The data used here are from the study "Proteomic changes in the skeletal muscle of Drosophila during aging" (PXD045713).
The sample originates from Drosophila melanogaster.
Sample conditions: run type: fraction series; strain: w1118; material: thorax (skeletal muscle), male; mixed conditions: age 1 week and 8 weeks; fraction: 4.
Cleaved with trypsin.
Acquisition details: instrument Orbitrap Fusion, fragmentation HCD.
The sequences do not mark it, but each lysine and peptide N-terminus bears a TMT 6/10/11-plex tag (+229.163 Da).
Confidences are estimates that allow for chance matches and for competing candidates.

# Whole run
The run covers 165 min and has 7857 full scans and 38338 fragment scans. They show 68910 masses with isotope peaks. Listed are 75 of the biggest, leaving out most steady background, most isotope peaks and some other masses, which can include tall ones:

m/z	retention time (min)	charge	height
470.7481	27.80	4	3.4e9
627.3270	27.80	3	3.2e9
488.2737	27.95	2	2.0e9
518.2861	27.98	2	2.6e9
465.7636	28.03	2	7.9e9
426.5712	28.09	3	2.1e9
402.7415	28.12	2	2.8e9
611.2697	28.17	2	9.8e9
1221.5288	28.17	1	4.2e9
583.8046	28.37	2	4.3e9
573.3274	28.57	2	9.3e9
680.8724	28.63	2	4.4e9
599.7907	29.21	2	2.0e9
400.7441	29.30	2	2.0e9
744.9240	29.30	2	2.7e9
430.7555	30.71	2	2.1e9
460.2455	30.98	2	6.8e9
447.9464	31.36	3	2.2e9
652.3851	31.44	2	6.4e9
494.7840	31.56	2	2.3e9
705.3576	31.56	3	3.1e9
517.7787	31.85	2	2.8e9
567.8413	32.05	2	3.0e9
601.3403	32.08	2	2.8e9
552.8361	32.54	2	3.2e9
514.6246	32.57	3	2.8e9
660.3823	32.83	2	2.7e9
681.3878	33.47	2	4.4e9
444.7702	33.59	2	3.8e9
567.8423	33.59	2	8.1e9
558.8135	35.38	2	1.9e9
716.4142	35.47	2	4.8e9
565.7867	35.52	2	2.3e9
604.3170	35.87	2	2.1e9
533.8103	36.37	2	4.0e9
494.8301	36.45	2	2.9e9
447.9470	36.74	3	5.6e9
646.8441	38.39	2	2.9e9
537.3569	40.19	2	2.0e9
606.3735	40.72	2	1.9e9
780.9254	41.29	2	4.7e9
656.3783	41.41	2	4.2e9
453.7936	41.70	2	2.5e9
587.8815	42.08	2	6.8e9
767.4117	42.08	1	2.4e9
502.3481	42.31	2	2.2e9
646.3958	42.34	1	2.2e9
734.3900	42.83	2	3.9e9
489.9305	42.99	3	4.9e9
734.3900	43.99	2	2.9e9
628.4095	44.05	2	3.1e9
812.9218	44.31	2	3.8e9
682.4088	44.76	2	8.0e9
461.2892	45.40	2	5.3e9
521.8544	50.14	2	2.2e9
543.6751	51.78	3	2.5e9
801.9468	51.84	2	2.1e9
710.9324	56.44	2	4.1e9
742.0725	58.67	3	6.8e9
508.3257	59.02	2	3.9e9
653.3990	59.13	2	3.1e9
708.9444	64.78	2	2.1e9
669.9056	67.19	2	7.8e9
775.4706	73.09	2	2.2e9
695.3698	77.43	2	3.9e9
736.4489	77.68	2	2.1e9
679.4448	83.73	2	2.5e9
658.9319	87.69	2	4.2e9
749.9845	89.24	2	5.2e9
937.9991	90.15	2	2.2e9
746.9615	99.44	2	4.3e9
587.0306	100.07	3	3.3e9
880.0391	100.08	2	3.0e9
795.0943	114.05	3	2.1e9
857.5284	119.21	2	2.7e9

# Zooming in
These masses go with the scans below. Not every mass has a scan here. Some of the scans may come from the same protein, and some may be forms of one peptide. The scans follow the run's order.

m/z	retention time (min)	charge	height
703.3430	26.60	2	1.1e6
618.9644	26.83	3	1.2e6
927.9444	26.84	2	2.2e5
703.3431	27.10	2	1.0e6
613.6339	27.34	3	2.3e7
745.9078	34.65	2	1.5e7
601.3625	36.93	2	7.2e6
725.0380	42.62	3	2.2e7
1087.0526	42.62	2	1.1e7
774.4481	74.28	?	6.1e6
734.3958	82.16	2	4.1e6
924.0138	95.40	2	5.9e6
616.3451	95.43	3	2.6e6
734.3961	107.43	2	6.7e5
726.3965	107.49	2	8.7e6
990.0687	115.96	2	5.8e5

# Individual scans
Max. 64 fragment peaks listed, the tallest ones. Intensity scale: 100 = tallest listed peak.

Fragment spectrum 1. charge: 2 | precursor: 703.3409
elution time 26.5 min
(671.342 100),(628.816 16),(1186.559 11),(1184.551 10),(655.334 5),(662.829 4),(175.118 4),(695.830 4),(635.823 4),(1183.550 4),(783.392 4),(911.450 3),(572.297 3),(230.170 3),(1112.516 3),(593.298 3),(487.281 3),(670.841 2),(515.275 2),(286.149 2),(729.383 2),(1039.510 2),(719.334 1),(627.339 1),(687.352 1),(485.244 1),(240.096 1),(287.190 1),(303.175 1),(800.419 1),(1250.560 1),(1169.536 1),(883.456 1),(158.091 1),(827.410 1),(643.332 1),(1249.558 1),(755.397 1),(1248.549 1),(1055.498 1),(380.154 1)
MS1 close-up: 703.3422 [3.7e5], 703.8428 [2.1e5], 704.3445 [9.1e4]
Possible identities:
1. GGGNGM[Oxidation]QQQQR 0.90
From: Trailer hitch, isoform H (tral, M9PF20)
Assignments:
- y1-NH3, 158.091
- y1, 175.118
- whole tag, 230.170
- y2-NH3, 286.149
- b1, 287.190
- y2, 303.175
- a4, 487.281
- b4, 515.275
- b5, 572.297
- b6-CH4SO, 655.334
- parent-CH4SO++, 671.342
- y5, 687.352
- b6, 719.334
- b7-CH4SO, 783.392
- y7-CH4SO, 827.410
- b8-CH4SO, 911.450
- b9-CH4SO, 1039.510
- y10-CH4SO, 1055.498

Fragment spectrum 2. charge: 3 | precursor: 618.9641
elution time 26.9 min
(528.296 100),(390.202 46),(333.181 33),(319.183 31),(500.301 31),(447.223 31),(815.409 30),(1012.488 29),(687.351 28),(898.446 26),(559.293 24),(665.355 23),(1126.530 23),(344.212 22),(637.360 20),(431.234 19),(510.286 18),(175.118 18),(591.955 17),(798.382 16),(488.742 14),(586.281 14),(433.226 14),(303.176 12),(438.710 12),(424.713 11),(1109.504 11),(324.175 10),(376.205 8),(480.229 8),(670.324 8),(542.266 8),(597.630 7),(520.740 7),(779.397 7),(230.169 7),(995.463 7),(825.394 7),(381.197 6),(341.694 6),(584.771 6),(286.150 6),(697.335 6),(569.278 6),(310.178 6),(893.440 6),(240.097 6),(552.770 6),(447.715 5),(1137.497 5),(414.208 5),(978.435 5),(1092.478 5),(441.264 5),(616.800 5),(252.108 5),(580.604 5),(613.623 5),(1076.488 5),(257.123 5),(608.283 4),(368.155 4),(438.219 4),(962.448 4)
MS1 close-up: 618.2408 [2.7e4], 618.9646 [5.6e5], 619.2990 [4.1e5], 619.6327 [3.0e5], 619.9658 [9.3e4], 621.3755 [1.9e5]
Possible identities:
1. GGPSHNNM[Oxidation]QQQQQR 0.99
From: Trailer hitch, isoform H (tral, M9PF20)
Assignments:
- y1, 175.118
- whole tag, 230.169
- HN internal, 252.108
- QQ internal, 257.123
- y2-NH3, 286.150
- y2, 303.176
- b5-H2O++, 324.175
- b5++, 333.181
- b2, 344.212
- b6-H2O++, 381.197
- b6++, 390.202
- y3-NH3, 414.208
- y3, 431.234
- b7-H2O++, 438.219
- b7-NH3++, 438.710
- b3, 441.264
- b7++, 447.223
- a4, 500.301
- b4-H2O, 510.286
- b8++, 520.740
- b4, 528.296
- y4-NH3, 542.266
- y4, 559.293
- b9++, 584.771
- parent-CH4SO+++, 597.630
- a5, 637.360
- b5, 665.355
- y5-NH3, 670.324
- y5, 687.351
- b6, 779.397
- y6-NH3, 798.382
- y6, 815.409
- b7, 893.440
- y7-CH4SO, 898.446
- y7, 962.448
- y8-CH4SO, 1012.488
- y8, 1076.488
- y9-CH4SO, 1126.530

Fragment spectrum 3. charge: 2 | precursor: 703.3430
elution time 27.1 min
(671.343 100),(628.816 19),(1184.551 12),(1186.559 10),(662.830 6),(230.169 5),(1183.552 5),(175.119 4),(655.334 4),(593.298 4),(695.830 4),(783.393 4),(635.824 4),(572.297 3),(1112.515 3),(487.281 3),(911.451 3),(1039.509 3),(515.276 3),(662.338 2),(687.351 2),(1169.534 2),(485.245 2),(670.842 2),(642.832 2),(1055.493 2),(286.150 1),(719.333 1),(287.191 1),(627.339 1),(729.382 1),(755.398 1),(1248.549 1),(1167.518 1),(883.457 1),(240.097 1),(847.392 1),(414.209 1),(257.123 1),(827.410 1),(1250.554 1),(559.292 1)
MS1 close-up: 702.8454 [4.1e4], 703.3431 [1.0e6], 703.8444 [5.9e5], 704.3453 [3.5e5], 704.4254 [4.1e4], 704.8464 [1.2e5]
Same precursor as scan 1. Shared peaks include that scan's b1, b4, b5, b6, y1 and y5.
Possible identities:
1. GGGNGM[Oxidation]QQQQR 0.90
From: Trailer hitch, isoform H (tral, M9PF20)
Assignments:
- y1, 175.119
- whole tag, 230.169
- y2-NH3, 286.150
- b1, 287.191
- y3-NH3, 414.209
- a4, 487.281
- b4, 515.276
- y4, 559.292
- b5, 572.297
- b6-CH4SO, 655.334
- parent-CH4SO++, 671.343
- y5, 687.351
- b6, 719.333
- b7-CH4SO, 783.393
- y7-CH4SO, 827.410
- b7, 847.392
- b8-CH4SO, 911.451
- b9-CH4SO, 1039.509
- y10-CH4SO, 1055.493

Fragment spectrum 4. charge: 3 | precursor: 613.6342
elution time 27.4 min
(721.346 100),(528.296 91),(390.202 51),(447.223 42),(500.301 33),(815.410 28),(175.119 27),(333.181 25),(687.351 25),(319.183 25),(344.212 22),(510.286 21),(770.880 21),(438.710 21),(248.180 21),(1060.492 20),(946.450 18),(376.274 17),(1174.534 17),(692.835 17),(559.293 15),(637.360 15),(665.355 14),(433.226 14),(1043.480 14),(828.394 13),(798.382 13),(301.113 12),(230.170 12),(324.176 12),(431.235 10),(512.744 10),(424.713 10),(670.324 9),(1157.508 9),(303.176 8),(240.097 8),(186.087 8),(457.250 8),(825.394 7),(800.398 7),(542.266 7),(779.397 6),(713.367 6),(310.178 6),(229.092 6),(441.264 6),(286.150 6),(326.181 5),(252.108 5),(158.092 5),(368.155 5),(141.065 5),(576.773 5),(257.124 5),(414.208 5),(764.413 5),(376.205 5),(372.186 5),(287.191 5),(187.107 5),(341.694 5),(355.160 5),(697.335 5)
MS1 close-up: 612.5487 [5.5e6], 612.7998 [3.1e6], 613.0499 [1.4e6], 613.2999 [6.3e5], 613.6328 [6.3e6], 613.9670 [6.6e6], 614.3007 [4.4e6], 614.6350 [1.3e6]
Compared with scan 2, the neutral mass is about 15.99 Da lighter. Shared peaks include that scan's b6++, b7++, y1, y2, y3, y4, y5 and y6. Shifted by that mass, divided by the ion's charge: scan 2's b8++ to 512.744, b9++ to 576.773, y7 to 946.450, y8 to 1060.492.
Possible identities:
1. GGPSHNNMQQQQQR 0.99
From: Trailer hitch, isoform H (tral, M9PF20)
Assignments:
- y1-NH3, 158.092
- y1, 175.119
- NN internal, 229.092
- whole tag, 230.170
- HN internal, 252.108
- QQ internal, 257.124
- y2-NH3, 286.150
- b1, 287.191
- y2, 303.176
- b5-H2O++, 324.176
- b5++, 333.181
- b2, 344.212
- b6++, 390.202
- y3-NH3, 414.208
- y3, 431.235
- b7-NH3++, 438.710
- b3, 441.264
- b7++, 447.223
- a4, 500.301
- b4-H2O, 510.286
- b8++, 512.744
- b4, 528.296
- y4-NH3, 542.266
- y4, 559.293
- b9++, 576.773
- a5, 637.360
- b5, 665.355
- y5-NH3, 670.324
- y5, 687.351
- b6, 779.397
- y6-NH3, 798.382
- y6, 815.410
- y7, 946.450
- y8, 1060.492
- y9-NH3, 1157.508
- y9, 1174.534

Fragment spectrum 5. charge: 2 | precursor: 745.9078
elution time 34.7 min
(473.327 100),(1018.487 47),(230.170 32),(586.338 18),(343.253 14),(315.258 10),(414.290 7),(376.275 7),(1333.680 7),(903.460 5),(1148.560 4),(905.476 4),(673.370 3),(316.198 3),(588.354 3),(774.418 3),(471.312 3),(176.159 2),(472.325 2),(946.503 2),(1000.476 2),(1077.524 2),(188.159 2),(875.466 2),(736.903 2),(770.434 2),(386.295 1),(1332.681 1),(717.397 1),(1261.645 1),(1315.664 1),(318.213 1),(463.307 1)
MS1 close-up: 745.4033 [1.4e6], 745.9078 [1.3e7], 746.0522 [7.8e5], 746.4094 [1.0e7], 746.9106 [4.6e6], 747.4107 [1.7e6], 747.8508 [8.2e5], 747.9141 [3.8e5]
Possible identities:
1. IAGDSTEDPK 0.50
2. LAGDSTEDPK 0.50
From: Sulfhydryl oxidase (Q29QV0)
Assignments for the first candidate:
- whole tag, 230.170
- a1, 315.258
- b1, 343.253
- y1, 376.275
- a2, 386.295
- b2, 414.290
- b3, 471.312
- y2, 473.327
- b4, 586.338
- y3, 588.354
- b5, 673.370
- y4, 717.397
- parent-H2O++, 736.903
- b6, 774.418
- a7, 875.466
- b7, 903.460
- y6, 905.476
- b8-H2O, 1000.476
- b8, 1018.487
- y8, 1077.524
- y9, 1148.560

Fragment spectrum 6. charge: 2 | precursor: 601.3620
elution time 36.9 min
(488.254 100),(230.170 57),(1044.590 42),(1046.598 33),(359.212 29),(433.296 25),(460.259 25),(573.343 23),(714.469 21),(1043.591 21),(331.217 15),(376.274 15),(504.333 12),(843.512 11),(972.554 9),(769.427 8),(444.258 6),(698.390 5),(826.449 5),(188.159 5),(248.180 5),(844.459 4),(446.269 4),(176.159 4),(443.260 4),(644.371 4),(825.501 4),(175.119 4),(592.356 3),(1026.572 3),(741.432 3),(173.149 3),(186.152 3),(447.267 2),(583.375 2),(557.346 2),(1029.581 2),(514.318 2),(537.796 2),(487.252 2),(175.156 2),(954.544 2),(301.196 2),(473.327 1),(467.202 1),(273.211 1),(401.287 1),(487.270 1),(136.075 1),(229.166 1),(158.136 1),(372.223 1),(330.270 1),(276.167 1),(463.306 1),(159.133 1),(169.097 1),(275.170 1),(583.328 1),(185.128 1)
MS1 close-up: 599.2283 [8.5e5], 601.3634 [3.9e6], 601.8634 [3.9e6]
Possible identities:
1. EELPAGK 0.90
From: Kinesin heavy chain 73, isoform E (Khc-73, A0A0B4KFR5)
Assignments:
- PA internal, 169.097
- whole tag, 230.170
- y4++, 301.196
- a1, 331.217
- b1, 359.212
- y1, 376.274
- y2, 433.296
- a2, 460.259
- b2, 488.254
- y3, 504.333
- a3, 573.343
- b3-H2O, 583.328
- y4-H2O, 583.375
- parent-H2O++, 592.356
- b4, 698.390
- y5, 714.469
- a5, 741.432
- b5, 769.427
- y6-H2O, 825.501
- b6, 826.449
- y6, 843.512

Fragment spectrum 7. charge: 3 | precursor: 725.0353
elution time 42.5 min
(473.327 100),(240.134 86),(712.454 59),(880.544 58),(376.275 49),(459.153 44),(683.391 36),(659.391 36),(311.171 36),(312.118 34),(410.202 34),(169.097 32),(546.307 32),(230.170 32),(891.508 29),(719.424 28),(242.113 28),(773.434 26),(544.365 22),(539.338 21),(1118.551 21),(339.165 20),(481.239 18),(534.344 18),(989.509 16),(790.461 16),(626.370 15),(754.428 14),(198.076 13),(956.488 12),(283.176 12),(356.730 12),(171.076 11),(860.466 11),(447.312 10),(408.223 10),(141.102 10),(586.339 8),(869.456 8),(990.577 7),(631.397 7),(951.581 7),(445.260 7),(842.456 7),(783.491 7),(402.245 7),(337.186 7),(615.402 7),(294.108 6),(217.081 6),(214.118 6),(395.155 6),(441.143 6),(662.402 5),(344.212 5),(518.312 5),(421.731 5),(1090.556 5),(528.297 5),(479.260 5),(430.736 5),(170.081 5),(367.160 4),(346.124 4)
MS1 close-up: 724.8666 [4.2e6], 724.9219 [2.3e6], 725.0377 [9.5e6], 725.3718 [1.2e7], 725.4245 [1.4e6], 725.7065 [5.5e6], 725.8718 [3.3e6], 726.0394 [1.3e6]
Possible identities:
1. TNTINSEEVSDAGSYK 0.99
From: SD10334p (unc-45, Q960B1)
Assignments:
- whole tag, 230.170
- SEE internal, 346.124
- y1, 376.275
- b2, 445.260
- a3, 518.312
- b3-H2O, 528.297
- y2, 539.338
- b3, 546.307
- y3, 626.370
- a4, 631.397
- b4, 659.391
- y4, 683.391
- y5, 754.428
- b5, 773.434
- b6-H2O, 842.456
- b6, 860.466
- y6, 869.456
- y7, 956.488
- b7, 989.509
- a8, 1090.556
- b8, 1118.551

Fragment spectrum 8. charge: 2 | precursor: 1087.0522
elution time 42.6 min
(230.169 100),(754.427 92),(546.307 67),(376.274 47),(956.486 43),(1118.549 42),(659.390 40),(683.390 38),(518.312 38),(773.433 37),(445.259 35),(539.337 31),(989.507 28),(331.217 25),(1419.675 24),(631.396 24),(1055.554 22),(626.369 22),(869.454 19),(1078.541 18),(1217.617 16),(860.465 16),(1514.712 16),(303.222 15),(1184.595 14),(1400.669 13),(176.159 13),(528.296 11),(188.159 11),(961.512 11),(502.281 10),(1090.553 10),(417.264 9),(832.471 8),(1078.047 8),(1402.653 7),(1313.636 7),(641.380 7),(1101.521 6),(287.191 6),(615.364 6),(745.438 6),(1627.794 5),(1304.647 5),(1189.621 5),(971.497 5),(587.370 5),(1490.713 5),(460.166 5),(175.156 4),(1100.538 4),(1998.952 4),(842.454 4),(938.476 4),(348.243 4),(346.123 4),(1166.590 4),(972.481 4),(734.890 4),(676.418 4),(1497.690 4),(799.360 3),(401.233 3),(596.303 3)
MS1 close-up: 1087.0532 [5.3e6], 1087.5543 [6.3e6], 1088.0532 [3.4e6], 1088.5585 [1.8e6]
The same neutral mass as scan 7, at another charge and at about the same time. Shared peaks include that scan's b8, y1, y2, y3, y4, y5, y6 and y7.
Possible identities:
1. TNTINSEEVSDAGSYK 0.99
From: SD10334p (unc-45, Q960B1)
Assignments:
- whole tag, 230.169
- a1, 303.222
- b1, 331.217
- SEE internal, 346.123
- y1, 376.274
- a2, 417.264
- b2, 445.259
- NSEE internal, 460.166
- a3, 518.312
- b3-H2O, 528.296
- y2, 539.337
- b3, 546.307
- y3, 626.369
- a4, 631.396
- b4-H2O, 641.380
- b4, 659.390
- y4, 683.390
- a5, 745.438
- y5, 754.427
- b5, 773.433
- a6, 832.471
- b6-H2O, 842.454
- b6, 860.465
- y6, 869.454
- y7-H2O, 938.476
- y7, 956.486
- a7, 961.512
- b7-H2O, 971.497
- b7-NH3, 972.481
- b7, 989.507
- y8, 1055.554
- parent-H2O++, 1078.047
- parent-NH3++, 1078.541
- a8, 1090.553
- b8-H2O, 1100.538
- b8-NH3, 1101.521
- b8, 1118.549
- y9-H2O, 1166.590
- y9, 1184.595
- a9, 1189.621
- b9, 1217.617
- b10, 1304.647
- y10, 1313.636
- y11, 1400.669
- b11-NH3, 1402.653
- b11, 1419.675
- b12, 1490.713
- y12-NH3, 1497.690
- y12, 1514.712
- y13, 1627.794

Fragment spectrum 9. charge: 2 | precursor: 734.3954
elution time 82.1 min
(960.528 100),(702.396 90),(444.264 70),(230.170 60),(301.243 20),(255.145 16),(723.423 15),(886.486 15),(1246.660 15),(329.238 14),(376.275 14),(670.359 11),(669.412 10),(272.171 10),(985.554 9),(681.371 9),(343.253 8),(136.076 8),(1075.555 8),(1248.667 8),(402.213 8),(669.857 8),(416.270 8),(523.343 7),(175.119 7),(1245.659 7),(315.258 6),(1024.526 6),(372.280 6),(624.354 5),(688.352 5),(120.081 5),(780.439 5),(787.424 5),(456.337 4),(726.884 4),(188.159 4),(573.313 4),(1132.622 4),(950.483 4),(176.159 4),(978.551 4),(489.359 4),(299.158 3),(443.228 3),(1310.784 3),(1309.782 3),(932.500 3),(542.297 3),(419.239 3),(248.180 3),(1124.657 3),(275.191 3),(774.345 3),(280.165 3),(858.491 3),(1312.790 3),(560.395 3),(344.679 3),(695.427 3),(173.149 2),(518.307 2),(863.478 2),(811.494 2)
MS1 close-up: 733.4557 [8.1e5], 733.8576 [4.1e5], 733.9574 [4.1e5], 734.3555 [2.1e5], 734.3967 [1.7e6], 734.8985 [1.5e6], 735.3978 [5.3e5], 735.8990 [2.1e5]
Possible identities:
1. VDPM[Oxidation]VYVFPR 0.99
From: Innexin inx1 (ogre, P27716)
Assignments:
- immonium F, 120.081
- immonium Y, 136.076
- y1, 175.119
- whole tag, 230.170
- y2-NH3, 255.145
- y2, 272.171
- a1, 301.243
- b1, 329.238
- y3-NH3, 402.213
- a2, 416.270
- y3, 419.239
- b2, 444.264
- y4, 518.307
- b4-CH4SO, 624.354
- y5, 681.371
- b4, 688.352
- parent-CH4SO++, 702.396
- b5-CH4SO, 723.423
- y6, 780.439
- b5, 787.424
- y7-CH4SO, 863.478
- b6-CH4SO, 886.486
- b6, 950.483
- y8-CH4SO, 960.528
- b7-CH4SO, 985.554
- y8, 1024.526
- y9-CH4SO, 1075.555
- b8-CH4SO, 1132.622

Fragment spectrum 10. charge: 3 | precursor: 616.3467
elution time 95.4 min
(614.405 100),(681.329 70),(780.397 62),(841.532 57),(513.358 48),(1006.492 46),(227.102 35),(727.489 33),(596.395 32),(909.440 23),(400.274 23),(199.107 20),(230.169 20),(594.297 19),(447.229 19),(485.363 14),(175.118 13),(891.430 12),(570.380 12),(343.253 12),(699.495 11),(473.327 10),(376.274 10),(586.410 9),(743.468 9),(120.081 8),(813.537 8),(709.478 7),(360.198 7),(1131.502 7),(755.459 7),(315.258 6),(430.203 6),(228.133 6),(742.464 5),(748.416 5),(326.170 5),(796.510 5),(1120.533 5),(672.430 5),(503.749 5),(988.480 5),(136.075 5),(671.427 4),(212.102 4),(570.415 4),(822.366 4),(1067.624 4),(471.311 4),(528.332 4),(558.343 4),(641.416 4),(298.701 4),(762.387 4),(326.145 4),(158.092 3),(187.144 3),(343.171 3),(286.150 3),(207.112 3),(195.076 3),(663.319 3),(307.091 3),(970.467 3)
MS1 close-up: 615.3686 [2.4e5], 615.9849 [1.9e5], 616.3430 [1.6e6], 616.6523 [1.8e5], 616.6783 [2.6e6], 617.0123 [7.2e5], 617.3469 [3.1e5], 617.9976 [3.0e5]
Possible identities:
1. IGITINPEVSFSGQR 0.99
From: SD10334p (unc-45, Q960B1)
Assignments:
- immonium F, 120.081
- y1-NH3, 158.092
- y1, 175.118
- PE-CO internal, 199.107
- NP internal, 212.102
- PE internal, 227.102
- IN internal, 228.133
- whole tag, 230.169
- y2-NH3, 286.150
- a1, 315.258
- PEV internal, 326.170
- y3-NH3, 343.171
- b1, 343.253
- y3, 360.198
- b2, 400.274
- y4-NH3, 430.203
- y4, 447.229
- a3, 485.363
- y9++, 503.749
- b3, 513.358
- a4, 586.410
- y5, 594.297
- b4-H2O, 596.395
- b4, 614.405
- y6-H2O, 663.319
- y6, 681.329
- a5, 699.495
- b5-H2O, 709.478
- b5, 727.489
- y7-H2O, 762.387
- y7, 780.397
- a6, 813.537
- b6, 841.532
- y8-H2O, 891.430
- y8, 909.440
- y9-H2O, 988.480
- y9, 1006.492
- b8, 1067.624
- y10, 1120.533

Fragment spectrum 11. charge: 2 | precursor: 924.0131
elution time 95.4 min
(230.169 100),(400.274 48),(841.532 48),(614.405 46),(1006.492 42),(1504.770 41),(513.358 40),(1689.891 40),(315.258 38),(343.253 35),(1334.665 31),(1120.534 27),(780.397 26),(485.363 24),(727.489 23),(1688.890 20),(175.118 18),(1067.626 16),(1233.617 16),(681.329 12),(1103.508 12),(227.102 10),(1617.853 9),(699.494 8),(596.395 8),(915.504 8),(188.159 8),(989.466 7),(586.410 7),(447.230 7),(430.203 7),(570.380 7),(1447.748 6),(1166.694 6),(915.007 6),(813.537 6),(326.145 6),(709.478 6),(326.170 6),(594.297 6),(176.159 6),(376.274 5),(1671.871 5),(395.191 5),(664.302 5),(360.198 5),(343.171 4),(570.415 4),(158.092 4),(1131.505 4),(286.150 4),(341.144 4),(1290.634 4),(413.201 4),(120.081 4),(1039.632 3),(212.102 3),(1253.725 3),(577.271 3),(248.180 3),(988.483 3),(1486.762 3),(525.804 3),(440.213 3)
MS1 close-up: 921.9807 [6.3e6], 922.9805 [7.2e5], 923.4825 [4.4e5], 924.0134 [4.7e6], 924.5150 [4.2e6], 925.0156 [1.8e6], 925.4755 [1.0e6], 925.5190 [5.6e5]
Same neutral mass as scan 10, in a different charge state and at about the same time. Recurring here: that scan's y1, y3, y4, y5, y6, y7, y9 and y10.
Possible identities:
1. IGITINPEVSFSGQR 0.99
From: SD10334p (unc-45, Q960B1)
Assignments:
- immonium F, 120.081
- y1-NH3, 158.092
- y1, 175.118
- NP internal, 212.102
- PE internal, 227.102
- whole tag, 230.169
- y2-NH3, 286.150
- a1, 315.258
- PEV internal, 326.170
- NPE internal, 341.144
- y3-NH3, 343.171
- b1, 343.253
- y3, 360.198
- b2, 400.274
- PEVS internal, 413.201
- y4-NH3, 430.203
- NPEV internal, 440.213
- y4, 447.230
- a3, 485.363
- b3, 513.358
- y5-NH3, 577.271
- a4, 586.410
- y5, 594.297
- b4-H2O, 596.395
- b4, 614.405
- y6-NH3, 664.302
- y6, 681.329
- a5, 699.494
- b5-H2O, 709.478
- b5, 727.489
- y7, 780.397
- a6, 813.537
- b6, 841.532
- parent-H2O++, 915.007
- parent-NH3++, 915.504
- y9-H2O, 988.483
- y9-NH3, 989.466
- y9, 1006.492
- a8, 1039.632
- b8, 1067.626
- y10-NH3, 1103.508
- y10, 1120.534
- b9, 1166.694
- y11, 1233.617
- b10, 1253.725
- y12, 1334.665
- y13, 1447.748
- y14-H2O, 1486.762
- y14, 1504.770

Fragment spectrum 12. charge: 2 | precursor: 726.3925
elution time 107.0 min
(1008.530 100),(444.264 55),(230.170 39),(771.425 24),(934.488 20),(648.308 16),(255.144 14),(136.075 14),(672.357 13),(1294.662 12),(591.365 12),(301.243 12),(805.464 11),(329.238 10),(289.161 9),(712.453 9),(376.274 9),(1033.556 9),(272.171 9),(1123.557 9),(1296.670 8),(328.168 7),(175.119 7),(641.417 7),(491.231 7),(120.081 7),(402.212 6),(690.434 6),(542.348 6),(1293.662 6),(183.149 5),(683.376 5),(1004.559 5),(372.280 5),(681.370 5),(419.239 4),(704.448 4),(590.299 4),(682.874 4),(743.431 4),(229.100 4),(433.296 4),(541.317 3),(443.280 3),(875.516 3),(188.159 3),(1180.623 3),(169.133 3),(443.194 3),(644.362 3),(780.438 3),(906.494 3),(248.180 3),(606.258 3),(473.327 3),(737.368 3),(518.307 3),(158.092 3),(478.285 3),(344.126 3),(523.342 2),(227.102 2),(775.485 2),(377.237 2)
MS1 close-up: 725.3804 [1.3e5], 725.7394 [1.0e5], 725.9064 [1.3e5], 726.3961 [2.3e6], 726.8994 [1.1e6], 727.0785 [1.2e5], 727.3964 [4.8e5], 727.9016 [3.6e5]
Compared with scan 9, this peptide measures about 16.01 Da lighter. The peaks in common include scan 9's b1, b2, y1, y2, y3, y4, y5 and y6. Moved by the same mass: that scan's b4 to 672.357, b5 to 771.425, b6 to 934.488, y8 to 1008.530.
Possible identities:
1. VDPMVYVFPR 0.90
From: Innexin inx1 (ogre, P27716)
Assignments:
- immonium F, 120.081
- immonium Y, 136.075
- y1-NH3, 158.092
- y1, 175.119
- PM internal, 229.100
- whole tag, 230.170
- y2-NH3, 255.144
- y2, 272.171
- a1, 301.243
- PMV internal, 328.168
- b1, 329.238
- DPM internal, 344.126
- y3-NH3, 402.212
- y3, 419.239
- DPMV internal, 443.194
- b2, 444.264
- PMVY internal, 491.231
- y4, 518.307
- b3, 541.317
- PMVYV internal, 590.299
- a4, 644.362
- b4, 672.357
- y5, 681.370
- PMVYVF internal, 737.368
- a5, 743.431
- b5, 771.425
- y6, 780.438
- a6, 906.494
- b6, 934.488
- y8, 1008.530
- b7, 1033.556
- y9, 1123.557
- b8, 1180.623

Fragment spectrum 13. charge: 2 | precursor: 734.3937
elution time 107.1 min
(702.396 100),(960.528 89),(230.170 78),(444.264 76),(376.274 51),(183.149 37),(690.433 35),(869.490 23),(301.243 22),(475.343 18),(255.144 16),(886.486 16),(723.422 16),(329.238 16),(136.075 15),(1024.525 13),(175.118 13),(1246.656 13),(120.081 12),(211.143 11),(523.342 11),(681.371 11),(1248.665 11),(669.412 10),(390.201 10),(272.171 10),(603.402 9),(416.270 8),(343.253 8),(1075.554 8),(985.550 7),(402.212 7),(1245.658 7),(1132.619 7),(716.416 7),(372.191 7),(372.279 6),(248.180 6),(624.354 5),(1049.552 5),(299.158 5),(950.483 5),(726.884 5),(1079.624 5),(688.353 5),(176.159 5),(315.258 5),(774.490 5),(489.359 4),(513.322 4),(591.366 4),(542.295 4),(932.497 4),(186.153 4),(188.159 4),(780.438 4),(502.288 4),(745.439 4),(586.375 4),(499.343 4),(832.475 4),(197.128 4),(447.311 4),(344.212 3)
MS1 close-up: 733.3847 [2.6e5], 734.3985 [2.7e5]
The same precursor as scan 9, but 25 min later. The peaks in common include that scan's b2, b4, b6, y1, y2, y5, y6 and y8.
Possible identities:
1. VDPM[Oxidation]VYVFPR 0.99
From: Innexin inx1 (ogre, P27716)
Assignments:
- immonium F, 120.081
- immonium Y, 136.075
- y1, 175.118
- whole tag, 230.170
- y2-NH3, 255.144
- y2, 272.171
- a1, 301.243
- b1, 329.238
- y3-NH3, 402.212
- a2, 416.270
- b2, 444.264
- a3, 513.322
- b4-CH4SO, 624.354
- y5, 681.371
- b4, 688.353
- parent-CH4SO++, 702.396
- b5-CH4SO, 723.422
- y6, 780.438
- b6-CH4SO, 886.486
- b6, 950.483
- y8-CH4SO, 960.528
- b7-CH4SO, 985.550
- y8, 1024.525
- b7, 1049.552
- y9-CH4SO, 1075.554
- b8-CH4SO, 1132.619

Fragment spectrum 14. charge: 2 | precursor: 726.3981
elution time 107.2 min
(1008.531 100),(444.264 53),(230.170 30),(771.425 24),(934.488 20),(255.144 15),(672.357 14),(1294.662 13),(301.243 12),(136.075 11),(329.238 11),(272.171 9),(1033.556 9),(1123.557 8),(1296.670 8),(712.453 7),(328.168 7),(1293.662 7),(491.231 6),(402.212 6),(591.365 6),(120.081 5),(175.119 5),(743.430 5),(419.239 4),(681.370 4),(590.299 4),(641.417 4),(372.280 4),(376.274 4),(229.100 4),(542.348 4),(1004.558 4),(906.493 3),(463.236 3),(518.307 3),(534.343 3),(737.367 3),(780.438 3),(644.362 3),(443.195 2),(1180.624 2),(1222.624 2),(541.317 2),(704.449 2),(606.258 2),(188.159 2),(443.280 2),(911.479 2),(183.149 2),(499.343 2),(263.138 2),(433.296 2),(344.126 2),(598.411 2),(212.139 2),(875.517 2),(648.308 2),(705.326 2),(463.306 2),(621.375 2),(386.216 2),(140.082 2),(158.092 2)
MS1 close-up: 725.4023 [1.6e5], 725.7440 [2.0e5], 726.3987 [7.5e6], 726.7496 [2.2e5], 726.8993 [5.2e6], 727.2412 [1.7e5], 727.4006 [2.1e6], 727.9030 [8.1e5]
The same precursor as scan 12 and at about the same time. Shared peaks include scan 12's y1, y2, y3, y4, y5, y6, y8 and y9.
Possible identities:
1. VDPMVYVFPR 0.99
From: Innexin inx1 (ogre, P27716)
Assignments:
- immonium F, 120.081
- immonium Y, 136.075
- y1-NH3, 158.092
- y1, 175.119
- PM internal, 229.100
- whole tag, 230.170
- y2-NH3, 255.144
- VY internal, 263.138
- y2, 272.171
- a1, 301.243
- PMV internal, 328.168
- b1, 329.238
- DPM internal, 344.126
- y3-NH3, 402.212
- y3, 419.239
- DPMV internal, 443.195
- b2, 444.264
- PMVY internal, 491.231
- y4, 518.307
- b3, 541.317
- PMVYV internal, 590.299
- a4, 644.362
- b4, 672.357
- y5, 681.370
- PMVYVF internal, 737.367
- a5, 743.430
- b5, 771.425
- y6, 780.438
- a6, 906.493
- y7, 911.479
- b6, 934.488
- y8, 1008.531
- b7, 1033.556
- y9, 1123.557
- b8, 1180.624

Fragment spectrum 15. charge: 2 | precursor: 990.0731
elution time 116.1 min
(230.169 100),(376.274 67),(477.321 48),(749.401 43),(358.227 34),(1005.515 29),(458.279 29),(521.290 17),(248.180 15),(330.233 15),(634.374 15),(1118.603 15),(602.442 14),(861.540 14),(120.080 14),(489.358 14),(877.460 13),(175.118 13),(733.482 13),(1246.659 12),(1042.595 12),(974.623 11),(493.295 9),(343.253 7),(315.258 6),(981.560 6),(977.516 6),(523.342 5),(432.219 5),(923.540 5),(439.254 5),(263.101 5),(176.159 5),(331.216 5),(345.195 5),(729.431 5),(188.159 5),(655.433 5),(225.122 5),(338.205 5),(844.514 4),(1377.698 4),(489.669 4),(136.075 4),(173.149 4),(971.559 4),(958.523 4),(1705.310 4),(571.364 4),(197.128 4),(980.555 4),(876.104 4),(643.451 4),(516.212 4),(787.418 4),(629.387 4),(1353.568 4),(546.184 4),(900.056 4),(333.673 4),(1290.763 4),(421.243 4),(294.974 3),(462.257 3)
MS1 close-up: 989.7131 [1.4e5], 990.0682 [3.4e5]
Possible identities:
1. QYLDQQIQMLIK 0.99
From: Kinesin heavy chain 73, isoform E (Khc-73, A0A0B4KFR5)
Assignments:
- immonium Y, 136.075
- whole tag, 230.169
- a1, 330.233
- b1, 358.227
- y1, 376.274
- y2, 489.358
- a2, 493.295
- b2, 521.290
- y3, 602.442
- b3, 634.374
- y4, 733.482
- b4, 749.401
- y5-NH3, 844.514
- y5, 861.540
- b5, 877.460
- y6, 974.623
- a6, 977.516
- parent-NH3++, 981.560
- b6, 1005.515
- b7, 1118.603
- b8, 1246.659
- b9, 1377.698

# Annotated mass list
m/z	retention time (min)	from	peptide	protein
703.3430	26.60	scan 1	GGGNGM[Oxidation]QQQQR	tral
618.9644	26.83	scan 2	GGPSHNNM[Oxidation]QQQQQR	tral
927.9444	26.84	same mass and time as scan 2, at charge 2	GGPSHNNM[Oxidation]QQQQQR	tral
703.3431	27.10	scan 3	GGGNGM[Oxidation]QQQQR	tral
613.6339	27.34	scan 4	GGPSHNNMQQQQQR	tral
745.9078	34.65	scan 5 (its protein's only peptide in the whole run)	IAGDSTEDPK (I or L uncertain)	Sulfhydryl oxidase (Q29QV0) (rests on one peptide)
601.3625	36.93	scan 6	EELPAGK	Khc-73
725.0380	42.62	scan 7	TNTINSEEVSDAGSYK	unc-45
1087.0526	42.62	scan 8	TNTINSEEVSDAGSYK	unc-45
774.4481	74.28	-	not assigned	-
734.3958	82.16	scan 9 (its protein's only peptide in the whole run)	VDPM[Oxidation]VYVFPR	ogre (rests on one peptide)
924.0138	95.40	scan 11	IGITINPEVSFSGQR	unc-45
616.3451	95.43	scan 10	IGITINPEVSFSGQR	unc-45
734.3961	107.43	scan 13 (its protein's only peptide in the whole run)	VDPM[Oxidation]VYVFPR	ogre (rests on one peptide)
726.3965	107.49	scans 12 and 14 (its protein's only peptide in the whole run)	VDPMVYVFPR	ogre (rests on one peptide)
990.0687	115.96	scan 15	QYLDQQIQMLIK	Khc-73

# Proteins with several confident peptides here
- Scans 1, 2, 3 and 4: 2 peptides of Trailer hitch, isoform H (tral, M9PF20). These scans cover residues 274-287 and 328-338 of its 657 residues.
- Scans 6 and 15: 2 peptides of Kinesin heavy chain 73, isoform E (Khc-73, A0A0B4KFR5). These scans cover residues 1079-1090 and 1704-1710 of its 1957 residues.
- Scans 7, 8, 10 and 11: 2 peptides of SD10334p (unc-45, Q960B1). These scans cover residues 2-17 and 700-714 of its 947 residues.